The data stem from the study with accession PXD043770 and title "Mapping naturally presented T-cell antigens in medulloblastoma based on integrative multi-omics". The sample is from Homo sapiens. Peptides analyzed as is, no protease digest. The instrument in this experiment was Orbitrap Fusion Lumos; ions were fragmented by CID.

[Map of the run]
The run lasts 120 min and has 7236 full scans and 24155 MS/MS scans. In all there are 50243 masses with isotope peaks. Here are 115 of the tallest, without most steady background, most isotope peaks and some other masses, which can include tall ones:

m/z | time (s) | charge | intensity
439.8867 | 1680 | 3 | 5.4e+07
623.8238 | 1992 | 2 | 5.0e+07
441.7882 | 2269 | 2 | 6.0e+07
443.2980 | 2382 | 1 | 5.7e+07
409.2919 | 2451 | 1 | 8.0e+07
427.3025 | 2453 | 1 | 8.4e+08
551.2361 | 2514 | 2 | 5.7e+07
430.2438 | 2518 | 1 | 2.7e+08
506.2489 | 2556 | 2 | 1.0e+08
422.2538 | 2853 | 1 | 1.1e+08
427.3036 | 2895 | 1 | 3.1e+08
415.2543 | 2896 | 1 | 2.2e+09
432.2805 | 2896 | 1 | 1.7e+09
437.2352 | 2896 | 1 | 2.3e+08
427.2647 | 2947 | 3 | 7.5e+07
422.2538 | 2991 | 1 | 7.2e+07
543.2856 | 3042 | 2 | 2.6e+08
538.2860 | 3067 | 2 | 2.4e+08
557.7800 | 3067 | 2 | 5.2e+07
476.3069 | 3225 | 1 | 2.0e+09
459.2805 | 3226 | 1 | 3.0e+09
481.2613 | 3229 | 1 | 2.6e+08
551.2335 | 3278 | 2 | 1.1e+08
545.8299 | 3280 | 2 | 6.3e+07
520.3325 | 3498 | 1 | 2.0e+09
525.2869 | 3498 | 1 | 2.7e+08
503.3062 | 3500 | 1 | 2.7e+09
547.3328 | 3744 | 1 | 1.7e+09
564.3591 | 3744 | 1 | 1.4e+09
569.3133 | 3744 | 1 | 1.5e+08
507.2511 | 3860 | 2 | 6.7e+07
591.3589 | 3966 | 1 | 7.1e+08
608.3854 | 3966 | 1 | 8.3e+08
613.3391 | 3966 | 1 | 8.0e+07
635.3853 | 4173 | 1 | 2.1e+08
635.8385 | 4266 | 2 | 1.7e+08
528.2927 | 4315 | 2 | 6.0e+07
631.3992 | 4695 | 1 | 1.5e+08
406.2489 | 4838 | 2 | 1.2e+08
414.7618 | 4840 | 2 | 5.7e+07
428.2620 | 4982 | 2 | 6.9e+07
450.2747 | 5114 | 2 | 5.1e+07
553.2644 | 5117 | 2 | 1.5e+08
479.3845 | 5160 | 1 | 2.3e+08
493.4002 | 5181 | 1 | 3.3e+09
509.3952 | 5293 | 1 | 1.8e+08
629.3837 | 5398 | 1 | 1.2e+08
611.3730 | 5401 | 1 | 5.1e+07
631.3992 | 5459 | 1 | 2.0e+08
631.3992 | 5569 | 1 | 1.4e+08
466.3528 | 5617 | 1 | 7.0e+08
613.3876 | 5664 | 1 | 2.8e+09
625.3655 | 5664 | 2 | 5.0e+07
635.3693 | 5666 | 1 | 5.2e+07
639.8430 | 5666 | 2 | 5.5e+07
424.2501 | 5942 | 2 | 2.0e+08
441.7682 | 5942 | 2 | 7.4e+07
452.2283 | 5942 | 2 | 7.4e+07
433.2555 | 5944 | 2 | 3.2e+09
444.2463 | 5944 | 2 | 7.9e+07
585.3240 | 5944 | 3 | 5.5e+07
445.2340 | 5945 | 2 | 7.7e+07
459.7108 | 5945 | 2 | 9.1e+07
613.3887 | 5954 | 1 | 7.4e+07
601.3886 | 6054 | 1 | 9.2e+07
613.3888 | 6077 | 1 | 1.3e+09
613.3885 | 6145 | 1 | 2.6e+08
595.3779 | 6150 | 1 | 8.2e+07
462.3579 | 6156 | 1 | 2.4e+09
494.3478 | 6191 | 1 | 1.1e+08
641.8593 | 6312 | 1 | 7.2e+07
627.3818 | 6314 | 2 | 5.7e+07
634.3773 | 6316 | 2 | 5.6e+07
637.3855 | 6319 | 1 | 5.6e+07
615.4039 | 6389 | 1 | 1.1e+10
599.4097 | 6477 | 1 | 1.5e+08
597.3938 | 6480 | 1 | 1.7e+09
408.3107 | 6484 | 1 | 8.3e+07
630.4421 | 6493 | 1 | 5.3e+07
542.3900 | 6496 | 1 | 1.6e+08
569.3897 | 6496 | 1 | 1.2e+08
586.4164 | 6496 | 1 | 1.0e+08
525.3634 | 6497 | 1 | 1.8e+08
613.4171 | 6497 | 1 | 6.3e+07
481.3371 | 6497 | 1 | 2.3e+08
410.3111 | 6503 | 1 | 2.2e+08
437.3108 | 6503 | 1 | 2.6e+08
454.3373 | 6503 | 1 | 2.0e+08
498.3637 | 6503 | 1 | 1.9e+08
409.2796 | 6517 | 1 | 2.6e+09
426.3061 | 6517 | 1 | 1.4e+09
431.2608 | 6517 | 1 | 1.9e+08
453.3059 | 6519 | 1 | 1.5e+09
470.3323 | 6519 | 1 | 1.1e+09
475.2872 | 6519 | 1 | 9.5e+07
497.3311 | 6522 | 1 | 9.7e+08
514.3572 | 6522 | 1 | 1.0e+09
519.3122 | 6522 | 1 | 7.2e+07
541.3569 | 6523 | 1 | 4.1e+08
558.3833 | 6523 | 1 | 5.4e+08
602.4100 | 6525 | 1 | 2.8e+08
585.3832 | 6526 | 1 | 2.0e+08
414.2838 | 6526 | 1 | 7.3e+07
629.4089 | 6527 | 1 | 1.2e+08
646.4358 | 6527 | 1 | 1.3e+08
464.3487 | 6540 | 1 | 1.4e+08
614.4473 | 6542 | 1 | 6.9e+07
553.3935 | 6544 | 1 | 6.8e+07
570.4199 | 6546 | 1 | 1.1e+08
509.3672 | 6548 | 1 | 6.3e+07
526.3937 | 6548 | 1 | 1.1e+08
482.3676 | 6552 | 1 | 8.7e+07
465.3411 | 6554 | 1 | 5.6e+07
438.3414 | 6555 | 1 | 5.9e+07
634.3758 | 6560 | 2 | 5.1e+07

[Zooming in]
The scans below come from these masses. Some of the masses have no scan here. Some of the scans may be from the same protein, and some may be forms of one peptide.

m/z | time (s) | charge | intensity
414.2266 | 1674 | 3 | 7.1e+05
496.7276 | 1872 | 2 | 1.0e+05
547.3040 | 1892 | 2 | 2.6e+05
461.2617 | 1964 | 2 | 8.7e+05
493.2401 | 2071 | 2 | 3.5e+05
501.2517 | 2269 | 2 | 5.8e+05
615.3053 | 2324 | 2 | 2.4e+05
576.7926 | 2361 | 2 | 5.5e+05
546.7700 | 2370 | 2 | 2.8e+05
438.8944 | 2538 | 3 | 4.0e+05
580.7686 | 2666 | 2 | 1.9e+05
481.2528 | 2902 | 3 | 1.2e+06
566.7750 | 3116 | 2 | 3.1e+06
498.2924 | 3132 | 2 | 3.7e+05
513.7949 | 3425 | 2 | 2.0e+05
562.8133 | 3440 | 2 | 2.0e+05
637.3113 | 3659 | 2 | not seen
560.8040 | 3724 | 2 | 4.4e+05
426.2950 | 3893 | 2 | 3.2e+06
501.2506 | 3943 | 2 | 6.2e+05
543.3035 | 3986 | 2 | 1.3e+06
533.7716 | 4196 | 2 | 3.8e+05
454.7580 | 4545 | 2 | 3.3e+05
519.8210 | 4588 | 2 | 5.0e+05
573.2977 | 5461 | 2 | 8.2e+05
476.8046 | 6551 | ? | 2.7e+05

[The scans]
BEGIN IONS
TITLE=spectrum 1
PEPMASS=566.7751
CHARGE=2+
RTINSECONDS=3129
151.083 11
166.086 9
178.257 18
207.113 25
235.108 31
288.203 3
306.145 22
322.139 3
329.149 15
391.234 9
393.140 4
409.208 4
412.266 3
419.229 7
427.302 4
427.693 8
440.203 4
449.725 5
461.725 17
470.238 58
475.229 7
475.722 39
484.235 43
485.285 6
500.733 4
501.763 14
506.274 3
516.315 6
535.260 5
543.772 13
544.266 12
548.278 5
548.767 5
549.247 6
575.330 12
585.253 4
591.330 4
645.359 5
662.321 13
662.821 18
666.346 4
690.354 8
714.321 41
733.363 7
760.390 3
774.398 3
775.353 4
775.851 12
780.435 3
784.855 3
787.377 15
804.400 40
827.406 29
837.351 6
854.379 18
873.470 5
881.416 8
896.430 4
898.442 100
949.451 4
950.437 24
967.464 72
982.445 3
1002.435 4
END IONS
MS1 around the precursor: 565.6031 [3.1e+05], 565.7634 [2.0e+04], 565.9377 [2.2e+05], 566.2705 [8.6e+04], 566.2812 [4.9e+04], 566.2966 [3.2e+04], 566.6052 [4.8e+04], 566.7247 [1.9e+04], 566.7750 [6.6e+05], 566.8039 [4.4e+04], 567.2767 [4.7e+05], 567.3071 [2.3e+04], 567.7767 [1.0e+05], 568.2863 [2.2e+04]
Candidate peptides:
1. YAAIRDNYF (prob. 99%)
Fragment assignments:
* 166.086 = y1
* 207.113 = a2
* 235.108 = b2
* 306.145 = b3
* 329.149 = y2
* 391.234 = a4
* 393.140 = internal DNY
* 412.266 = internal AAIR
* 419.229 = b4
* 449.725 = y7^2
* 475.229 = b8-H2O^2
* 475.722 = b8-NH3^2
* 484.235 = b8^2
* 575.330 = b5
* 690.354 = b6
* 714.321 = y5
* 787.377 = b7-NH3
* 804.400 = b7
* 827.406 = y6
* 881.416 = y7-NH3
* 898.442 = y7
* 949.451 = b8-H2O
* 950.437 = b8-NH3
* 967.464 = b8

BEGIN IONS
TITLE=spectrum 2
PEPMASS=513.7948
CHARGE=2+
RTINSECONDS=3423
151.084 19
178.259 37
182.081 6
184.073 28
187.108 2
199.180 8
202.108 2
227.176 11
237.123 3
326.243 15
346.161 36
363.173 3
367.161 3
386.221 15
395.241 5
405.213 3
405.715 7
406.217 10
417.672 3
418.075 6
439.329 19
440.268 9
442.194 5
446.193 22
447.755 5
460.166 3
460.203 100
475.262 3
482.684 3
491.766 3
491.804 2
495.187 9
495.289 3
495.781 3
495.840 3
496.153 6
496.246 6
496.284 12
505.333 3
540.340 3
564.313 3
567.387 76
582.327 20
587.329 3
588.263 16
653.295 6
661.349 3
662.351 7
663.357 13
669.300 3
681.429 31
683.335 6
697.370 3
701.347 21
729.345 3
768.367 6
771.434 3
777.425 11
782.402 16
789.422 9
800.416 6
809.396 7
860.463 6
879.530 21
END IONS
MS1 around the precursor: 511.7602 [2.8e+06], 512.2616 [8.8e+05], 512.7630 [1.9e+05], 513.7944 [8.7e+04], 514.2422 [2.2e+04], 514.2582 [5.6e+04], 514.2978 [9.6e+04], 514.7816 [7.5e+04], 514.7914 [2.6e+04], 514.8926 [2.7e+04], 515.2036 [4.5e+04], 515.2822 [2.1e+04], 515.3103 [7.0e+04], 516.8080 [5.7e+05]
Candidate peptides:
1. LIVIQNPTE (prob. 99%)
Fragment assignments:
* 199.180 = a2
* 227.176 = b2
* 326.243 = b3
* 346.161 = y3
* 439.329 = b4
* 442.194 = y4-H2O
* 460.203 = y4
* 567.387 = b5
* 588.263 = y5
* 681.429 = b6
* 683.335 = y6-H2O
* 701.347 = y6
* 782.402 = y7-H2O
* 800.416 = y7
* 879.530 = b8

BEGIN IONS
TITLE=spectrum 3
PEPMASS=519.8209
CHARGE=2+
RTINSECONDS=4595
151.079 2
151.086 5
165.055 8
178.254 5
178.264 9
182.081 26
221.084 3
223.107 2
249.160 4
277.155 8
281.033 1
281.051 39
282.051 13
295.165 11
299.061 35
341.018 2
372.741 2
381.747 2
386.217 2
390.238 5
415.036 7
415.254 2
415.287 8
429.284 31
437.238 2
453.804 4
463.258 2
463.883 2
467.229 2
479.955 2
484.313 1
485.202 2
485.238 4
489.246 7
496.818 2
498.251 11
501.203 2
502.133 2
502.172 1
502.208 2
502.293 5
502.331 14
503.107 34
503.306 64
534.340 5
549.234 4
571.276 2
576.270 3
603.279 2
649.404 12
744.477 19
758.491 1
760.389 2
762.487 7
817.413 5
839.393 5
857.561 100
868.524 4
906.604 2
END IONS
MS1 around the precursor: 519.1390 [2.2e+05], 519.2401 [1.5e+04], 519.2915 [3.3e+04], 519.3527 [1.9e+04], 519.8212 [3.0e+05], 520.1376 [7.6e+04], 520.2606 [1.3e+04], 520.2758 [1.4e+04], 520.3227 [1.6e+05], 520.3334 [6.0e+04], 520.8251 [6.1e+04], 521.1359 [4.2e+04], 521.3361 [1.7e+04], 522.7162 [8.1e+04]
Candidate peptides:
1. AVLHLPLLY (prob. 99%)
Fragment assignments:
* 182.081 = y1
* 277.155 = y2-H2O
* 295.165 = y2
* 372.741 = b7^2
* 390.238 = y3-H2O
* 429.284 = b8^2
* 534.340 = b5
* 744.477 = b7
* 857.561 = b8
* 868.524 = y7

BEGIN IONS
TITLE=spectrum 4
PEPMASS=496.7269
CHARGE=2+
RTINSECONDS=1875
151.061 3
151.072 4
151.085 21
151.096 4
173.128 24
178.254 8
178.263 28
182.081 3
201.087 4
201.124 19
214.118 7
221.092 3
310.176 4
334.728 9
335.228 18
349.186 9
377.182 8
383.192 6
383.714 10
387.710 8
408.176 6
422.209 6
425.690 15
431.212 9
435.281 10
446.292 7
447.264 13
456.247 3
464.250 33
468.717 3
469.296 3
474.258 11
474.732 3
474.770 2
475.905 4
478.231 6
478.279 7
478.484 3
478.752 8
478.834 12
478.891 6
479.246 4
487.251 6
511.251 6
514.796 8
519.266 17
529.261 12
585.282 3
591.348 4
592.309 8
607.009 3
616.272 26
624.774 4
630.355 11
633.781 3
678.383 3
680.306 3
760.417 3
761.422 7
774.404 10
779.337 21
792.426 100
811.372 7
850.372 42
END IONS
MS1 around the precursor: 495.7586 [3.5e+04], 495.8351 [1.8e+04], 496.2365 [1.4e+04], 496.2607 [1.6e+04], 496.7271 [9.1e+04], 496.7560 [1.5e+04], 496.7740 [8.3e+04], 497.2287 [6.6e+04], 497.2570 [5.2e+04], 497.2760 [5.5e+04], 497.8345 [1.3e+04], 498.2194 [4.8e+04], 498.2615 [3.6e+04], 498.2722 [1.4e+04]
Candidate peptides:
1. AAAYAHPEY (prob. 99%)
Fragment assignments:
* 182.081 = y1
* 214.118 = b3
* 349.186 = a4
* 377.182 = b4
* 408.176 = y3
* 425.690 = y7^2
* 585.282 = b6
* 616.272 = y5
* 779.337 = y6
* 811.372 = b8
* 850.372 = y7
Likely also present: AESLQPKGY (2+, m/z 496.76): b2 201.087, y4 464.250, b5 529.261, y5 592.309, y7 792.426

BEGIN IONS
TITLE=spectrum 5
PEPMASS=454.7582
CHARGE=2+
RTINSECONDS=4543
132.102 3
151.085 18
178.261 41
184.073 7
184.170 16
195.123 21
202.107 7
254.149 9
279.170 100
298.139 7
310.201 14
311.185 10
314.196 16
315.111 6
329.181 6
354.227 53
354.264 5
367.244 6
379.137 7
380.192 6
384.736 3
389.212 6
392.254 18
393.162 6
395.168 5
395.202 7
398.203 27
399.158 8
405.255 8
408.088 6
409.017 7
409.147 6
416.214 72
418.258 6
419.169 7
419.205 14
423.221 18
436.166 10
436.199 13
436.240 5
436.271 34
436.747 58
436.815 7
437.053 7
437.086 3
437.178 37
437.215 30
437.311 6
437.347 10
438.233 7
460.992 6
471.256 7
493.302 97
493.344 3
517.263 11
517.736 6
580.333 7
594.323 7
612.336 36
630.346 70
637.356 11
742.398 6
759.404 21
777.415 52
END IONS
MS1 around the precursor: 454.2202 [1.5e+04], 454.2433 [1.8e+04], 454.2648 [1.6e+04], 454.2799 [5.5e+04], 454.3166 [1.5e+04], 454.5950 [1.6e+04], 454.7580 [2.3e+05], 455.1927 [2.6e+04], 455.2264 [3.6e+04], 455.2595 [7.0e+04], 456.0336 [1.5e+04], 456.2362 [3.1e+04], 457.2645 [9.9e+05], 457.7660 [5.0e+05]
Candidate peptides:
1. ASIGSTIFL (prob. 99%)
Fragment assignments:
* 132.102 = y1
* 254.149 = b3-H2O
* 279.170 = y2
* 329.181 = b4
* 392.254 = y3
* 398.203 = b5-H2O
* 416.214 = b5
* 493.302 = y4
* 517.263 = b6
* 580.333 = y5
* 612.336 = b7-H2O
* 630.346 = b7
* 637.356 = y6
* 759.404 = b8-H2O
* 777.415 = b8

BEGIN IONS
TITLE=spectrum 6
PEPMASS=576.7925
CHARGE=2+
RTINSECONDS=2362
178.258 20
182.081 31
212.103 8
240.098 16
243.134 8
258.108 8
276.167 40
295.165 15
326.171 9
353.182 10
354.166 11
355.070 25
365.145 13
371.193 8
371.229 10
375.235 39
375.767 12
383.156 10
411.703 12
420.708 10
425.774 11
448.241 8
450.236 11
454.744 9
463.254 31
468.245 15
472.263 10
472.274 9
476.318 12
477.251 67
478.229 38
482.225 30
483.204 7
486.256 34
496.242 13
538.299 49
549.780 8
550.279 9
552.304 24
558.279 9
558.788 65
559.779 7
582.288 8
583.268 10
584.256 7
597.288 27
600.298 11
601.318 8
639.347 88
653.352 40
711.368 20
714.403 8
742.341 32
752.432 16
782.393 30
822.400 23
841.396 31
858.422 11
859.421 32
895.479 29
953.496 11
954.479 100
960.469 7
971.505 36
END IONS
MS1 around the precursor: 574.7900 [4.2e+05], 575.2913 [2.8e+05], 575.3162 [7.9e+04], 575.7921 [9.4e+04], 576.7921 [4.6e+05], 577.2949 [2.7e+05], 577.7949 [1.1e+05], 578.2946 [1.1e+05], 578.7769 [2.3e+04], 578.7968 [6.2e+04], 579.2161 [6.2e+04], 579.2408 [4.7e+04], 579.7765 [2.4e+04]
Candidate peptides:
1. QEIETKEIY (prob. 99%)
Fragment assignments:
* 182.081 = y1
* 240.098 = b2-H2O
* 243.134 = internal EI
* 258.108 = b2
* 295.165 = y2
* 353.182 = b3-H2O
* 354.166 = b3-NH3
* 371.193 = b3
* 371.229 = internal KEI
* 420.708 = b7-H2O^2
* 448.241 = y7^2
* 472.274 = internal IETK
* 477.251 = b8-H2O^2
* 482.225 = b4-H2O
* 483.204 = b4-NH3
* 486.256 = b8^2
* 552.304 = y4
* 583.268 = b5-H2O
* 584.256 = b5-NH3
* 653.352 = y5
* 711.368 = b6-H2O
* 782.393 = y6
* 841.396 = b7-NH3
* 858.422 = b7
* 895.479 = y7
* 953.496 = b8-H2O
* 954.479 = b8-NH3
* 971.505 = b8

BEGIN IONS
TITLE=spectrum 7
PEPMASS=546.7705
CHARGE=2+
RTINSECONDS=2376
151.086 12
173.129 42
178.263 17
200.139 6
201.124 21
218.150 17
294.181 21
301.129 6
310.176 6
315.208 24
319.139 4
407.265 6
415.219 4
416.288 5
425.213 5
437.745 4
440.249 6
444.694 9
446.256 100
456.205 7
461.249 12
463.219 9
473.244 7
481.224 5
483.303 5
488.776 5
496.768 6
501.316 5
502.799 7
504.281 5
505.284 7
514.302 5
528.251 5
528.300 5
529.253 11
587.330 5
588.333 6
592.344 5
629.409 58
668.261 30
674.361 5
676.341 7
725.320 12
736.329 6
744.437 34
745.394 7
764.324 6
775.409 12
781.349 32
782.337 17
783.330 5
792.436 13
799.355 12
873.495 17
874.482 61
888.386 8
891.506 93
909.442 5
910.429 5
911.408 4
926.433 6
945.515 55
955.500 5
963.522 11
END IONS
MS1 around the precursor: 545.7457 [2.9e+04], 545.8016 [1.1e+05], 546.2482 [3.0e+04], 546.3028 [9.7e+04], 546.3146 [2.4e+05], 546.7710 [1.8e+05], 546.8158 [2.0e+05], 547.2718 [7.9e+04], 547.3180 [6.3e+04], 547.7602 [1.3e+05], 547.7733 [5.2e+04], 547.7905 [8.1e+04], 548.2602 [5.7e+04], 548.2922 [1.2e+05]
Candidate peptides:
1. EENQNALKF (prob. 90%)
Fragment assignments:
* 294.181 = y2
* 407.265 = y3
* 473.244 = y8-H2O^2
* 592.344 = y5
* 668.261 = b6-H2O
* 781.349 = b7-H2O
* 782.337 = b7-NH3
* 799.355 = b7
* 909.442 = b8-H2O
* 910.429 = b8-NH3
Likely also present: SIFDGRVVAK (2+, m/z 546.31): b2 201.124, y2 218.150, y4 416.288, b4 463.219, y6 629.409, b6 676.341, y7 744.437, b7 775.409, b8 874.482, y8 891.506, b9 945.515

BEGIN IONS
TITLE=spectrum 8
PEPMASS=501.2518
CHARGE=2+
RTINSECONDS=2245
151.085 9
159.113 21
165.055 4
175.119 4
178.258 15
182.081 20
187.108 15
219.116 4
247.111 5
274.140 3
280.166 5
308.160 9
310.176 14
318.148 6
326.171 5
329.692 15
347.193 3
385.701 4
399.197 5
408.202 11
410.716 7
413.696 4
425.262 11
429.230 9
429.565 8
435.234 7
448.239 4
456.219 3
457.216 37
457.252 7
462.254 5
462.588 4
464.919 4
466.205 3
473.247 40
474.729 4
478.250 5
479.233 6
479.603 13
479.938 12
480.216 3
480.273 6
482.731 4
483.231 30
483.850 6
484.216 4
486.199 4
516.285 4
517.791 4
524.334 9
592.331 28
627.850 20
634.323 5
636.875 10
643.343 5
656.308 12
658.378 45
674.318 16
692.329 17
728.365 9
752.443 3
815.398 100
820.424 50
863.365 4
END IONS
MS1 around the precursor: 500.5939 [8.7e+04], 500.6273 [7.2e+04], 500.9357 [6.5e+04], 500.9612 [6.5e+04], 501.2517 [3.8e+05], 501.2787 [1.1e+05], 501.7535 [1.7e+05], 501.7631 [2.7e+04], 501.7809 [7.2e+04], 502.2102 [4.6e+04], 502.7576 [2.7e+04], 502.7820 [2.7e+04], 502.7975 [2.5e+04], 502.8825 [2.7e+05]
Candidate peptides:
1. SVSGM(+15.99)TLKY (prob. 99%)
Fragment assignments:
* 159.113 = a2
* 182.081 = y1
* 187.108 = b2
* 274.140 = b3
* 310.176 = y2
* 399.197 = y7-H2O^2
* 408.202 = y7^2
* 410.716 = b8^2
* 674.318 = b7-H2O
* 692.329 = b7
* 728.365 = y6
* 815.398 = y7
* 820.424 = b8

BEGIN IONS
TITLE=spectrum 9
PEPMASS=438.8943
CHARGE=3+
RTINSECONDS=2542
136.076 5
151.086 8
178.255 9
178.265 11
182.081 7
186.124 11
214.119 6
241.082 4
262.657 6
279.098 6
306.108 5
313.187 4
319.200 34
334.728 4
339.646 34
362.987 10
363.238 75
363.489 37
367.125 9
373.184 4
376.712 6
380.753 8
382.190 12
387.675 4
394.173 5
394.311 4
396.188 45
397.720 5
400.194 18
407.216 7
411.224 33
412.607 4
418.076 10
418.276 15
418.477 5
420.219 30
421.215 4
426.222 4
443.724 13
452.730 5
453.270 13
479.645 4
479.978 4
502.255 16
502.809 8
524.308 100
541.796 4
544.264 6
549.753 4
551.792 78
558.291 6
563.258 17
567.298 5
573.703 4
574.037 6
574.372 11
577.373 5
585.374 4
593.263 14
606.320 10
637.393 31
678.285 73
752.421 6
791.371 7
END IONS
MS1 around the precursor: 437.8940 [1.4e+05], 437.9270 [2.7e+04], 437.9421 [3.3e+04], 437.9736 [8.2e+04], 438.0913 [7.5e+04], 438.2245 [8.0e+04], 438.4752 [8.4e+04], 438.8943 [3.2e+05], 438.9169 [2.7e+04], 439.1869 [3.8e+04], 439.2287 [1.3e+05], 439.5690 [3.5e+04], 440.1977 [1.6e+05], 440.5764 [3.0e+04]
Candidate peptides:
1. RENYDIIKTY (prob. 99%)
Fragment assignments:
* 136.076 = immonium Y
* 182.081 = y1
* 262.657 = y4^2
* 279.098 = internal YD
* 319.200 = y5^2
* 339.646 = b5^2
* 376.712 = y6^2
* 387.675 = b6-NH3^2
* 396.188 = b6^2
* 400.194 = b3
* 411.224 = y3
* 443.724 = b7-H2O^2
* 452.730 = b7^2
* 524.308 = y4
* 558.291 = b9-H2O^2
* 563.258 = b4
* 567.298 = b9^2
* 637.393 = y5
* 678.285 = b5
* 752.421 = y6
* 791.371 = b6

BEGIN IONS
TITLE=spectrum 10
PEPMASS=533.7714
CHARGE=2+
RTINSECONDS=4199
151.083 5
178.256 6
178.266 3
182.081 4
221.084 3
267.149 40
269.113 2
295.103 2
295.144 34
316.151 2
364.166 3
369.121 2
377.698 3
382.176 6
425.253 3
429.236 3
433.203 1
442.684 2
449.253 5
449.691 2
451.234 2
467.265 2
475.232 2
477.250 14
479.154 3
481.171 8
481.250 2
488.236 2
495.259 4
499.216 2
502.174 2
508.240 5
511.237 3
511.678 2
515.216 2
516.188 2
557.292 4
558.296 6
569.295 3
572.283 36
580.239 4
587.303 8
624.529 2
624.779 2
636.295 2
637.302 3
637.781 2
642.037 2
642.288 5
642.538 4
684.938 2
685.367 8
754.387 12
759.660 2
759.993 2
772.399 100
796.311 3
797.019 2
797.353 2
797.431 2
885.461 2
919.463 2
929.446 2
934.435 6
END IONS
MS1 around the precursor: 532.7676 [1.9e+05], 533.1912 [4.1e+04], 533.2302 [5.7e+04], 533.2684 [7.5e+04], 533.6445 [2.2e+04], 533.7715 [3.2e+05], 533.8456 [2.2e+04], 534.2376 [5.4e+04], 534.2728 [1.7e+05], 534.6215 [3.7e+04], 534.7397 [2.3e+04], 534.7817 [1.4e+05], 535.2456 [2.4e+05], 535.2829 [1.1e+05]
Candidate peptides:
1. FFSLPHVGY (prob. 99%)
Fragment assignments:
* 182.081 = y1
* 267.149 = a2
* 295.144 = b2
* 364.166 = b3-H2O
* 377.698 = y7-H2O^2
* 382.176 = b3
* 451.234 = y8-H2O^2
* 467.265 = a4
* 475.232 = y4
* 477.250 = b4-H2O
* 495.259 = b4
* 572.283 = y5
* 685.367 = y6
* 754.387 = y7-H2O
* 772.399 = y7
* 885.461 = b8
* 919.463 = y8

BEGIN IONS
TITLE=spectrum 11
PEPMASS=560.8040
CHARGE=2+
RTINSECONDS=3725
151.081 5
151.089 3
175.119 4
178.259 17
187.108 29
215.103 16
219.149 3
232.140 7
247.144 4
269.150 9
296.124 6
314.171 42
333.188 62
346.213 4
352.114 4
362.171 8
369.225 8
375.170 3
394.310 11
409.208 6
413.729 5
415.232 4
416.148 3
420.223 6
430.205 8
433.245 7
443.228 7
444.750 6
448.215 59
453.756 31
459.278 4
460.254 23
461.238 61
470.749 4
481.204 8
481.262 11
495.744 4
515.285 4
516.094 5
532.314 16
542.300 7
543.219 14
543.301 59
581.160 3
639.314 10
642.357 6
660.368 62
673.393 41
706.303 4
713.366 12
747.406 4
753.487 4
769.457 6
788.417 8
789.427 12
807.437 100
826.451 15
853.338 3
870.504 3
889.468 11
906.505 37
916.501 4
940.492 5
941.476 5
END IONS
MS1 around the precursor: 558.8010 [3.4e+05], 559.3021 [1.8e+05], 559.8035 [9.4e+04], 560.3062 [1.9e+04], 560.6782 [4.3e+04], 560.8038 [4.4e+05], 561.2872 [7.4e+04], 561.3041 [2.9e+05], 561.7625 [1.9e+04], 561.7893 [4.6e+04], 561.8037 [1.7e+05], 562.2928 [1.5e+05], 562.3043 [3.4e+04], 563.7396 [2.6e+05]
Candidate peptides:
1. DVVFVIDTGR (prob. 99%)
Fragment assignments:
* 175.119 = y1
* 187.108 = a2
* 215.103 = b2
* 219.149 = internal VF-CO
* 232.140 = y2
* 247.144 = internal VF
* 314.171 = b3
* 333.188 = y3
* 346.213 = internal VVF
* 430.205 = y4-H2O
* 433.245 = a4
* 443.228 = b4-H2O
* 444.750 = y8-H2O^2
* 448.215 = y4
* 453.756 = y8^2
* 461.238 = b4
* 542.300 = b5-H2O
* 642.357 = y6-H2O
* 660.368 = y6
* 673.393 = b6
* 788.417 = b7
* 789.427 = y7-H2O
* 807.437 = y7
* 889.468 = b8
* 906.505 = y8

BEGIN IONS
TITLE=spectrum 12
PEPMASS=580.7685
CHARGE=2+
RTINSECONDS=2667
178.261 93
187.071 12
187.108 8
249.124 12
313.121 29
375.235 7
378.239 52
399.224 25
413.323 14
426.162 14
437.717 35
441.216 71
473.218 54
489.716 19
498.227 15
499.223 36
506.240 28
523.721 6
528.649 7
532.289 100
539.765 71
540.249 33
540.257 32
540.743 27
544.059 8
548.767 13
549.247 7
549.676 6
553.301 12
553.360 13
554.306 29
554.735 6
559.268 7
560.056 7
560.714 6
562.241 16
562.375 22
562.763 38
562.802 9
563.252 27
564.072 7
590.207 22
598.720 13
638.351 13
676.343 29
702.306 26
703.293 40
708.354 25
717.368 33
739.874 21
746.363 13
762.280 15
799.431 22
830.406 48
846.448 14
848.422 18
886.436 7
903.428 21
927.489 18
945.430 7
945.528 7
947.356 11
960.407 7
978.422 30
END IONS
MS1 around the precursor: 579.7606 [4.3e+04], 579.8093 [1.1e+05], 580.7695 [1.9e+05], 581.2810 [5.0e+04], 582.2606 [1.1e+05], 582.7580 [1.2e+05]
Candidate peptides:
1. QEGEYIKM(+15.99)F (prob. 99%)
Fragment assignments:
* 249.124 = y2-CH4SO
* 313.121 = y2
* 426.162 = b4-H2O
* 441.216 = y3
* 489.716 = b8-NH3^2
* 498.227 = b8^2
* 548.767 = precursor-CH4SO^2
* 554.306 = y4
* 590.207 = b5-NH3
* 702.306 = b6-H2O
* 703.293 = b6-NH3
* 717.368 = y5
* 830.406 = b7-H2O
* 848.422 = b7
* 903.428 = y7
* 978.422 = b8-NH3

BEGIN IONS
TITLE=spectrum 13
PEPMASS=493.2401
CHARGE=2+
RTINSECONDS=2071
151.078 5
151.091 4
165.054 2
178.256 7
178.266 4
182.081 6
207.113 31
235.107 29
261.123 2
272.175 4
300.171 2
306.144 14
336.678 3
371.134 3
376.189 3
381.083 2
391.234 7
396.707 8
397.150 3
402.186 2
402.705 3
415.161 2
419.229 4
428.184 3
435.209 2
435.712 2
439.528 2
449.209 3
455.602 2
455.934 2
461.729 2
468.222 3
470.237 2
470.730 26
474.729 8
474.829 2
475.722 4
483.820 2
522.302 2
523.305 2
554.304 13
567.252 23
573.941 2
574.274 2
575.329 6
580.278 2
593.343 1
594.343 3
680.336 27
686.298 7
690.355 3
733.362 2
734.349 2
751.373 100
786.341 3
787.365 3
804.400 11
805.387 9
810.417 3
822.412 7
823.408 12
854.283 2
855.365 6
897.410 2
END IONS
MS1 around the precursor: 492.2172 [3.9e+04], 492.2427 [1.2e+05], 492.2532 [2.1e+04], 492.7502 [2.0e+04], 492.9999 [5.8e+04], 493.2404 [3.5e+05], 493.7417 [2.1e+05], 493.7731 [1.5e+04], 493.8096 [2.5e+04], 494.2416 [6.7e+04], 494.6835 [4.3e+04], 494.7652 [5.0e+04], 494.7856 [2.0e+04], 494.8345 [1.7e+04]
Compared with scan 1, this peptide measures about 147.07 Da lighter. Shared peaks include scan 1's b2, b3, b4, b5, b6 and b7. Moved by the same mass, divided by the ion's charge: scan 1's y2 to 182.081 (y1 here), y5 to 567.252 (y4 here), y6 to 680.336 (y5 here), y7 to 751.373 (y6 here), y7^2 to 376.189 (y6^2 here).
Candidate peptides:
1. YAAIRDNY (prob. 99%)
Fragment assignments:
* 182.081 = y1
* 207.113 = a2
* 235.107 = b2
* 306.144 = b3
* 336.678 = b6-H2O^2
* 376.189 = y6^2
* 391.234 = a4
* 402.705 = b7^2
* 419.229 = b4
* 567.252 = y4
* 575.329 = b5
* 680.336 = y5
* 690.355 = b6
* 733.362 = y6-H2O
* 734.349 = y6-NH3
* 751.373 = y6
* 787.365 = b7-NH3
* 804.400 = b7
* 805.387 = y7-NH3
* 822.412 = y7

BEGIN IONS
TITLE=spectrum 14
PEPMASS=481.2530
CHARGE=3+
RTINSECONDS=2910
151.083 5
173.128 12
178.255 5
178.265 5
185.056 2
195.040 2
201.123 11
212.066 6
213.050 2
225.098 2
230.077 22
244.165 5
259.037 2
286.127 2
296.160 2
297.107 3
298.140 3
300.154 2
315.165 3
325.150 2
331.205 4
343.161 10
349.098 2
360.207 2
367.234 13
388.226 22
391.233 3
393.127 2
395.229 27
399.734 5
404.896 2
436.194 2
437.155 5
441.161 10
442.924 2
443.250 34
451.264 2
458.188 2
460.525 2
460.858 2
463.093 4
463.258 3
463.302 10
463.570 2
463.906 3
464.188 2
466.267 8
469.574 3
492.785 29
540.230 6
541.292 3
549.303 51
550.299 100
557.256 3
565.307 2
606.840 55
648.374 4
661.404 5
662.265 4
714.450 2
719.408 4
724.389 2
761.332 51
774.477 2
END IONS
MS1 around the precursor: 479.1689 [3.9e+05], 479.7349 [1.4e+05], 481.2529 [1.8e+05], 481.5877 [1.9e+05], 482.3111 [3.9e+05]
Candidate peptides:
1. DNIDVSHPIIYR (prob. 99%)
Fragment assignments:
* 212.066 = b2-H2O
* 213.050 = b2-NH3
* 225.098 = internal SH
* 230.077 = b2
* 315.165 = a3
* 325.150 = b3-H2O
* 331.205 = y5^2
* 343.161 = b3
* 399.734 = y6^2
* 404.896 = y10^3
* 441.161 = b4-NH3
* 443.250 = y7^2
* 451.264 = y3
* 458.188 = b4
* 492.785 = y8^2
* 540.230 = b5-NH3
* 541.292 = y9-H2O^2
* 550.299 = y9^2
* 557.256 = b5
* 606.840 = y10^2
* 661.404 = y5
Likely also present: ELAVASFPK (2+, m/z 481.27): y2 244.165, y3 391.233, y5 549.303, y6 648.374, y7 719.408

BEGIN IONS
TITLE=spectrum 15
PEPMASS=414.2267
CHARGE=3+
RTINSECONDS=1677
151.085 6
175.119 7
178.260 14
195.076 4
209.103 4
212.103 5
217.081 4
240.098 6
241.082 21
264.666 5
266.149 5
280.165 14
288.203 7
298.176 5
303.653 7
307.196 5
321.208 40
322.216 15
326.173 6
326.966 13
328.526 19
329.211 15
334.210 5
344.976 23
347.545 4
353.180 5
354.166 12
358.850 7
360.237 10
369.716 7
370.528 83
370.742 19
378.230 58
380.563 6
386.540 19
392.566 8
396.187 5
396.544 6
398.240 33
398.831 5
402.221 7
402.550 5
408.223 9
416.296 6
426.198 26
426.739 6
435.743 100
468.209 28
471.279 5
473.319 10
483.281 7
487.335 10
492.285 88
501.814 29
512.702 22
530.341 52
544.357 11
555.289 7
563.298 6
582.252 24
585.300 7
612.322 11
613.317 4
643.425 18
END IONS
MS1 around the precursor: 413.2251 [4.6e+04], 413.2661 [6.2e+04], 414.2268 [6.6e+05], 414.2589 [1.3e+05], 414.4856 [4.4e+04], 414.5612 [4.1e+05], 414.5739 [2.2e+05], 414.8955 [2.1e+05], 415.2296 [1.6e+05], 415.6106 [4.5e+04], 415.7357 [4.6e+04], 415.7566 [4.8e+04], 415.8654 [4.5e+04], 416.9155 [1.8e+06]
Candidate peptides:
1. QELDNPGAKRI (prob. 99%)
Fragment assignments:
* 212.103 = internal NP
* 240.098 = b2-H2O
* 241.082 = b2-NH3
* 288.203 = y2
* 321.208 = y6^2
* 328.526 = y9^3
* 353.180 = b3-H2O
* 354.166 = b3-NH3
* 369.716 = y7-NH3^2
* 378.230 = y7^2
* 408.223 = precursor-H2O^3
* 416.296 = y3
* 426.739 = y8-H2O^2
* 435.743 = y8^2
* 468.209 = b4-H2O
* 483.281 = y9-H2O^2
* 487.335 = y4
* 492.285 = y9^2
* 544.357 = y5
* 555.289 = b10^2
* 582.252 = b5-H2O

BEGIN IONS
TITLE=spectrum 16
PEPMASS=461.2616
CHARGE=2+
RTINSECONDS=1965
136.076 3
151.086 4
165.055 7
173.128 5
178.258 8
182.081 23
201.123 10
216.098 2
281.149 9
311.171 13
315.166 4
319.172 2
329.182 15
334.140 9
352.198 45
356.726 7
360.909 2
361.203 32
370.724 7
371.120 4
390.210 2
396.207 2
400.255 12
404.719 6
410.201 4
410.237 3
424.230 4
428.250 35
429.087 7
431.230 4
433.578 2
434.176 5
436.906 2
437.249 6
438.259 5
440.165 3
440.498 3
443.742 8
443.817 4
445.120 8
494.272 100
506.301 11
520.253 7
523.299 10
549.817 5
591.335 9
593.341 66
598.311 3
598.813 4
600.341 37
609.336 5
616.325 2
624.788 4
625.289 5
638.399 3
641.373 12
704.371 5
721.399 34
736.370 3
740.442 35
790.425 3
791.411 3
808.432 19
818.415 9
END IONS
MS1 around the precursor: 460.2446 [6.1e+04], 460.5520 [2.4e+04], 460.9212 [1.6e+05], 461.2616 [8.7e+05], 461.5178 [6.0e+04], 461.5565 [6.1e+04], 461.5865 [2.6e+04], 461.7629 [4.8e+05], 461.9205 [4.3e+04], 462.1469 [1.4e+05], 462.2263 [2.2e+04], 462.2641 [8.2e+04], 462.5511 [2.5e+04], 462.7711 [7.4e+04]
Candidate peptides:
1. ISQVGRVY (prob. 99%)
Fragment assignments:
* 136.076 = immonium Y
* 173.128 = a2
* 182.081 = y1
* 201.123 = b2
* 216.098 = internal SQ
* 281.149 = y2
* 311.171 = b3-H2O
* 315.166 = internal SQV
* 329.182 = b3
* 361.203 = y6^2
* 370.724 = b7^2
* 396.207 = y7-NH3^2
* 400.255 = a4
* 404.719 = y7^2
* 410.237 = b4-H2O
* 428.250 = b4
* 437.249 = y3
* 494.272 = y4
* 593.341 = y5
* 641.373 = b6
* 704.371 = y6-NH3
* 721.399 = y6
* 740.442 = b7
* 790.425 = y7-H2O
* 791.411 = y7-NH3
* 808.432 = y7

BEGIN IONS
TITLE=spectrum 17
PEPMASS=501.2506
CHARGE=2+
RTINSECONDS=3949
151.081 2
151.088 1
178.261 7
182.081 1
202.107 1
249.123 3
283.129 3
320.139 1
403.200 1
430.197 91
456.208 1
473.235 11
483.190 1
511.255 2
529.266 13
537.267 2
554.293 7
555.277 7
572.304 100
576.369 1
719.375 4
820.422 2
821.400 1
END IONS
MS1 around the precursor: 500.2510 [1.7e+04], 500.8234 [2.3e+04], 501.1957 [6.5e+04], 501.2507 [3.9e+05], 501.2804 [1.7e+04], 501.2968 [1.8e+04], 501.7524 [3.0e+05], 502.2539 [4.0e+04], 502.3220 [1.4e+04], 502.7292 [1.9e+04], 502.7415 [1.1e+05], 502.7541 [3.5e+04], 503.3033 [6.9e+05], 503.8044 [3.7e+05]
Candidate peptides:
1. GTSNLVFTY (prob. 99%)
Fragment assignments:
* 182.081 = y1
* 249.123 = internal FT
* 283.129 = y2
* 430.197 = y3
* 456.208 = b5-NH3
* 473.235 = b5
* 511.255 = y4-H2O
* 529.266 = y4
* 554.293 = b6-H2O
* 555.277 = b6-NH3
* 572.304 = b6
* 719.375 = b7
* 820.422 = b8

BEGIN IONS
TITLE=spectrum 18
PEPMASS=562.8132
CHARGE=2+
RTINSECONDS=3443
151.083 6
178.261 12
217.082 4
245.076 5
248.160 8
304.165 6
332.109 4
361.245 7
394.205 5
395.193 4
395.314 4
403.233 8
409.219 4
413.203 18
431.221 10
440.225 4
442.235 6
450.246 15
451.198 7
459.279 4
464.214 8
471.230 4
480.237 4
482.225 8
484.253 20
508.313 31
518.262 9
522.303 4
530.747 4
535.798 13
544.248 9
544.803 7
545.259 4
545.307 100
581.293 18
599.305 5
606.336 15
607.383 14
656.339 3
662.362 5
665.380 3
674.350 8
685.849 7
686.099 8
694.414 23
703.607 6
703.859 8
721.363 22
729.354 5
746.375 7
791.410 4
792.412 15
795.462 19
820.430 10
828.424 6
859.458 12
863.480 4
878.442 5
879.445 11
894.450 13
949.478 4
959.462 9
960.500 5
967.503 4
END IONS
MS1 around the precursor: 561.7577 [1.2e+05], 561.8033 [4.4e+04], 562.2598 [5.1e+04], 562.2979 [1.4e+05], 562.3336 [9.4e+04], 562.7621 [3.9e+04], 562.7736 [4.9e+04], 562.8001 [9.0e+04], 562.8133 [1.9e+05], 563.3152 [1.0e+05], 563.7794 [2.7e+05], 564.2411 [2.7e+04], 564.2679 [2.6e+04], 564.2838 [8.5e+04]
Candidate peptides:
1. ESITSVFITK (prob. 99%)
Fragment assignments:
* 217.082 = b2
* 248.160 = y2
* 361.245 = y3
* 413.203 = b4-H2O
* 508.313 = y4
* 599.305 = b6-H2O
* 607.383 = y5
* 694.414 = y6
* 746.375 = b7-H2O
* 795.462 = y7
* 859.458 = b8-H2O
* 960.500 = b9-H2O
Likely also present: GVFVDGVFQR (2+, m/z 562.30): b3 304.165, b4 403.233, y3 450.246, b5 518.262, y5 606.336, b7 674.350, y6 721.363, y7 820.430, b9 949.478, y8 967.503

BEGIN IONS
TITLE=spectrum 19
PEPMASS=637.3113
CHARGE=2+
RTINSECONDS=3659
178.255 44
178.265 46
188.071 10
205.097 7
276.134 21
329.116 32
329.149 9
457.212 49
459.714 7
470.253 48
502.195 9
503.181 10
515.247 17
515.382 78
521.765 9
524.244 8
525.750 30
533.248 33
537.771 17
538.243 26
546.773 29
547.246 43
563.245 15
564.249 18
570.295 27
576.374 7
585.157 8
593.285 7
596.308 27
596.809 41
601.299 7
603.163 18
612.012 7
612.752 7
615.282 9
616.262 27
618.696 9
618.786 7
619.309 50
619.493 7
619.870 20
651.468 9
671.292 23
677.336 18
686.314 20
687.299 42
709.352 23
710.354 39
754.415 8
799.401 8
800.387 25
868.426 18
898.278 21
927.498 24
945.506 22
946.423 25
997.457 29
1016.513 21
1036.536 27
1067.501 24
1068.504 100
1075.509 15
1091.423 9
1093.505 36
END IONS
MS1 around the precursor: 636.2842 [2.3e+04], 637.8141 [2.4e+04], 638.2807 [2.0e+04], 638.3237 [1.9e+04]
Candidate peptides:
1. QEFDLALKM(+15.99)Y (prob. 99%)
Fragment assignments:
* 329.116 = y2
* 457.212 = y3
* 502.195 = b4-H2O
* 503.181 = b4-NH3
* 537.771 = b9-H2O^2
* 546.773 = b9^2
* 570.295 = y4
* 615.282 = b5-H2O
* 616.262 = b5-NH3
* 686.314 = b6-H2O
* 687.299 = b6-NH3
* 754.415 = y6
* 799.401 = b7-H2O
* 800.387 = b7-NH3
* 927.498 = b8-H2O
* 945.506 = b8
* 1016.513 = y8
* 1075.509 = b9-NH3

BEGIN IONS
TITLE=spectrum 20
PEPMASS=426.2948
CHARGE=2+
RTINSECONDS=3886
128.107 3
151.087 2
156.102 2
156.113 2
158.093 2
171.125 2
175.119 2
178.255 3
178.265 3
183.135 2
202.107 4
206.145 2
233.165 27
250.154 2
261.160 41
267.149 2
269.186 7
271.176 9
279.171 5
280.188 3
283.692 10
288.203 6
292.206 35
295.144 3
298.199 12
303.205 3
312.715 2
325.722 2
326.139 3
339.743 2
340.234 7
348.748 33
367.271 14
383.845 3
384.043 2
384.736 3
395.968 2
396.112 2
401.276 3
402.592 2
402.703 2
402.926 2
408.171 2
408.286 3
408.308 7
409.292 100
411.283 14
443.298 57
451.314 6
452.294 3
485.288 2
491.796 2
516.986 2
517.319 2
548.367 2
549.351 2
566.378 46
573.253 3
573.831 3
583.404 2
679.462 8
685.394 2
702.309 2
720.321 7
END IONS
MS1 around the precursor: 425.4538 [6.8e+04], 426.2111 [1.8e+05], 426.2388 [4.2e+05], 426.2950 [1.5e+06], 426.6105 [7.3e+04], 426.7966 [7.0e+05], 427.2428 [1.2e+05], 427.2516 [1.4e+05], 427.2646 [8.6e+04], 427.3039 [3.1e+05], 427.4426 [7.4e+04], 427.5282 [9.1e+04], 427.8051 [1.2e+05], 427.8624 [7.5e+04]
Candidate peptides: none found

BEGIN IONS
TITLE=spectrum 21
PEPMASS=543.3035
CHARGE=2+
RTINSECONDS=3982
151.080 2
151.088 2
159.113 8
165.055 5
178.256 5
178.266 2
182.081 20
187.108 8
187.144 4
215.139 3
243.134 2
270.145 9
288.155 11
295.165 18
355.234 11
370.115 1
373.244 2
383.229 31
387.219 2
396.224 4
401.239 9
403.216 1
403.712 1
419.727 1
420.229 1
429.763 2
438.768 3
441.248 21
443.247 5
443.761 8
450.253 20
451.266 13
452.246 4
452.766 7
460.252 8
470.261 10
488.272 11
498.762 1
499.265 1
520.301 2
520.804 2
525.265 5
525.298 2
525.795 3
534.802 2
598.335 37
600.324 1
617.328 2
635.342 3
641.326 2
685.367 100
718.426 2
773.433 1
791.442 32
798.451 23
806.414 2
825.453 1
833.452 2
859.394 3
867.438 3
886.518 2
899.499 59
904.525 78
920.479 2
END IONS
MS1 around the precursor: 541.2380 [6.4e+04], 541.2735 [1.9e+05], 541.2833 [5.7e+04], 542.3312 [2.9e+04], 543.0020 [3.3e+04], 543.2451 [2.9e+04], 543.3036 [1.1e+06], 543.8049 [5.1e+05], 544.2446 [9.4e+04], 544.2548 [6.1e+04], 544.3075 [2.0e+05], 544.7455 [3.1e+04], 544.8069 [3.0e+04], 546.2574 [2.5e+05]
Candidate peptides:
1. SVTISFRIY (prob. 99%)
Fragment assignments:
* 159.113 = a2
* 182.081 = y1
* 187.108 = b2
* 187.144 = internal TI-CO
* 215.139 = internal TI
* 270.145 = b3-H2O
* 288.155 = b3
* 295.165 = y2
* 373.244 = a4
* 383.229 = b4-H2O
* 387.219 = b7-H2O^2
* 396.224 = b7^2
* 401.239 = b4
* 441.248 = y7-H2O^2
* 443.761 = b8-H2O^2
* 450.253 = y7^2
* 451.266 = y3
* 452.766 = b8^2
* 470.261 = b5-H2O
* 488.272 = b5
* 598.335 = y4
* 617.328 = b6-H2O
* 635.342 = b6
* 685.367 = y5
* 773.433 = b7-H2O
* 791.442 = b7
* 798.451 = y6
* 886.518 = b8-H2O
* 899.499 = y7
* 904.525 = b8

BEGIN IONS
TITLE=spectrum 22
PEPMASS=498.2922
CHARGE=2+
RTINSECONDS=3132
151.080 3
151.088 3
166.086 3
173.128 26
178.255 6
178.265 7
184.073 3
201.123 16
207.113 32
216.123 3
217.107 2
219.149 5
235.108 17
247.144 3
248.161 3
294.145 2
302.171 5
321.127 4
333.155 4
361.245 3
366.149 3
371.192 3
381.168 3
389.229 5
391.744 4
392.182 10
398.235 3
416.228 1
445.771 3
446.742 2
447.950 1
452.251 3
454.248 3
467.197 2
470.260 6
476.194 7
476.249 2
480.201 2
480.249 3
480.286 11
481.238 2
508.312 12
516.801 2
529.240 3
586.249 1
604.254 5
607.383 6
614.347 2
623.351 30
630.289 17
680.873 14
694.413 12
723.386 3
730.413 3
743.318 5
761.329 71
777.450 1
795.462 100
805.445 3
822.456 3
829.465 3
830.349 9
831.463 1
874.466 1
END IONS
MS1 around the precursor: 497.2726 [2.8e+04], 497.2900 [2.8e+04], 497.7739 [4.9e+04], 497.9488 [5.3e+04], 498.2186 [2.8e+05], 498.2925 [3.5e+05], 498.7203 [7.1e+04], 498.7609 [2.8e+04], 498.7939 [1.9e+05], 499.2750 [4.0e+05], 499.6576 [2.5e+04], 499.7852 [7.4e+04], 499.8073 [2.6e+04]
Against scan 18, the neutral mass is about 129.04 Da lighter. Shared peaks include scan 18's y2, y3, y4, y5, y6 and y7.
Candidate peptides:
1. SITSVFITK (prob. 99%)
Fragment assignments:
* 173.128 = a2
* 201.123 = b2
* 248.161 = y2
* 302.171 = b3
* 361.245 = y3
* 371.192 = b4-H2O
* 389.229 = y7-H2O^2
* 398.235 = y7^2
* 445.771 = y8-H2O^2
* 470.260 = b5-H2O
* 508.312 = y4
* 607.383 = y5
* 694.413 = y6
* 730.413 = b7-H2O
* 777.450 = y7-H2O
* 795.462 = y7
* 831.463 = b8-H2O

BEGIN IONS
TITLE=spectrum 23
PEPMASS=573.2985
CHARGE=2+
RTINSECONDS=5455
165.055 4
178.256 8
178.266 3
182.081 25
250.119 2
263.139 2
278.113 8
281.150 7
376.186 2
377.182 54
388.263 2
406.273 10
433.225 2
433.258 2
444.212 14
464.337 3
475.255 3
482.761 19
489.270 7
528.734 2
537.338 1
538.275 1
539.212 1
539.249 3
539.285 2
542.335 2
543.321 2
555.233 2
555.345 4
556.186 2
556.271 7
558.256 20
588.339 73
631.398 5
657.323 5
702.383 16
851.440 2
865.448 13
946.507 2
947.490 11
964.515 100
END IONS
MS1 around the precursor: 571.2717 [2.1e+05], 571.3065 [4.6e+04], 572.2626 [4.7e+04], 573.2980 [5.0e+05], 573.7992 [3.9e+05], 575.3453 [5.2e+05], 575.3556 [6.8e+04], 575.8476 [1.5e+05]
Candidate peptides:
1. FLDLVNYVY (prob. 99%)
Fragment assignments:
* 182.081 = y1
* 250.119 = internal NY-CO
* 263.139 = y2-H2O
* 278.113 = internal NY
* 281.150 = y2
* 376.186 = b3
* 377.182 = internal VNY
* 444.212 = y3
* 489.270 = b4
* 558.256 = y4
* 588.339 = b5
* 657.323 = y5
* 702.383 = b6
* 865.448 = b7
* 946.507 = b8-H2O
* 947.490 = b8-NH3
* 964.515 = b8

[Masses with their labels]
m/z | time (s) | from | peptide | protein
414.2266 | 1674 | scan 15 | QELDNPGAKRI | XRCC6
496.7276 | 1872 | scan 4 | AAAYAHPEY | OLFML2B
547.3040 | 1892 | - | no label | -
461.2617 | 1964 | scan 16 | ISQVGRVY | TRRAP
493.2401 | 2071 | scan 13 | YAAIRDNY | RALA (or a close relative)
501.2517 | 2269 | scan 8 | SVSGM(+15.99)TLKY | ZMYM4
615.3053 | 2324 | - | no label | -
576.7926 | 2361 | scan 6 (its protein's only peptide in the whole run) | QEIETKEIY | OFD1 (rests on one peptide)
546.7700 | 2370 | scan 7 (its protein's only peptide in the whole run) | EENQNALKF | RMDN2 (rests on one peptide)
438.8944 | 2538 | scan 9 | RENYDIIKTY | FEM1B
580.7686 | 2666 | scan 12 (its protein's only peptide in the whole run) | QEGEYIKM(+15.99)F | EML4 (rests on one peptide)
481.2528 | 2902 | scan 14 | DNIDVSHPIIYR | FEM1B
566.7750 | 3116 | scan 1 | YAAIRDNYF | RALA (or a close relative)
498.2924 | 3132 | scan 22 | SITSVFITK | TRRAP
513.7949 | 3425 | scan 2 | LIVIQNPTE | DYNLRB1
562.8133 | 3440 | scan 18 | ESITSVFITK | TRRAP
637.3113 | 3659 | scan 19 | QEFDLALKM(+15.99)Y | TRANK1
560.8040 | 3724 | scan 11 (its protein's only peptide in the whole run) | DVVFVIDTGR | DHX29 (rests on one peptide)
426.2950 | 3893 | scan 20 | no label | -
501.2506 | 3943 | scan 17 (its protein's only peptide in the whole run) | GTSNLVFTY | FOSL2 (rests on one peptide)
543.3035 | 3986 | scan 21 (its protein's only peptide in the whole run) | SVTISFRIY | RTN3 (or a close relative) (rests on one peptide)
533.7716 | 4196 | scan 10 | FFSLPHVGY | HPS3
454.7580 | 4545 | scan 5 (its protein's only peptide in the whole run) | ASIGSTIFL | SFT2D2 (rests on one peptide)
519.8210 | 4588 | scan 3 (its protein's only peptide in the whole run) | AVLHLPLLY | PDZD2 (rests on one peptide)
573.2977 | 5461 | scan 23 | FLDLVNYVY | TRRAP
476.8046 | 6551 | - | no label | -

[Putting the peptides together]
- Scans 1 and 13: 2 peptides of Ras-related protein Ral-A (RALA, P11233). These scans cover residues 75-83 of its 206 residues. Each could also come from a close relative.
- Scans 9 and 14: 2 peptides of Protein fem-1 homolog B (FEM1B, Q9UK73). These scans cover residues 264-273 and 339-350 of its 627 residues.
- Scans 16, 18, 22 and 23: 4 peptides of Transformation/transcription domain-associated protein (TRRAP, Q9Y4A5). These scans cover residues 1805-1814, 2417-2425 and 3254-3261 of its 3859 residues.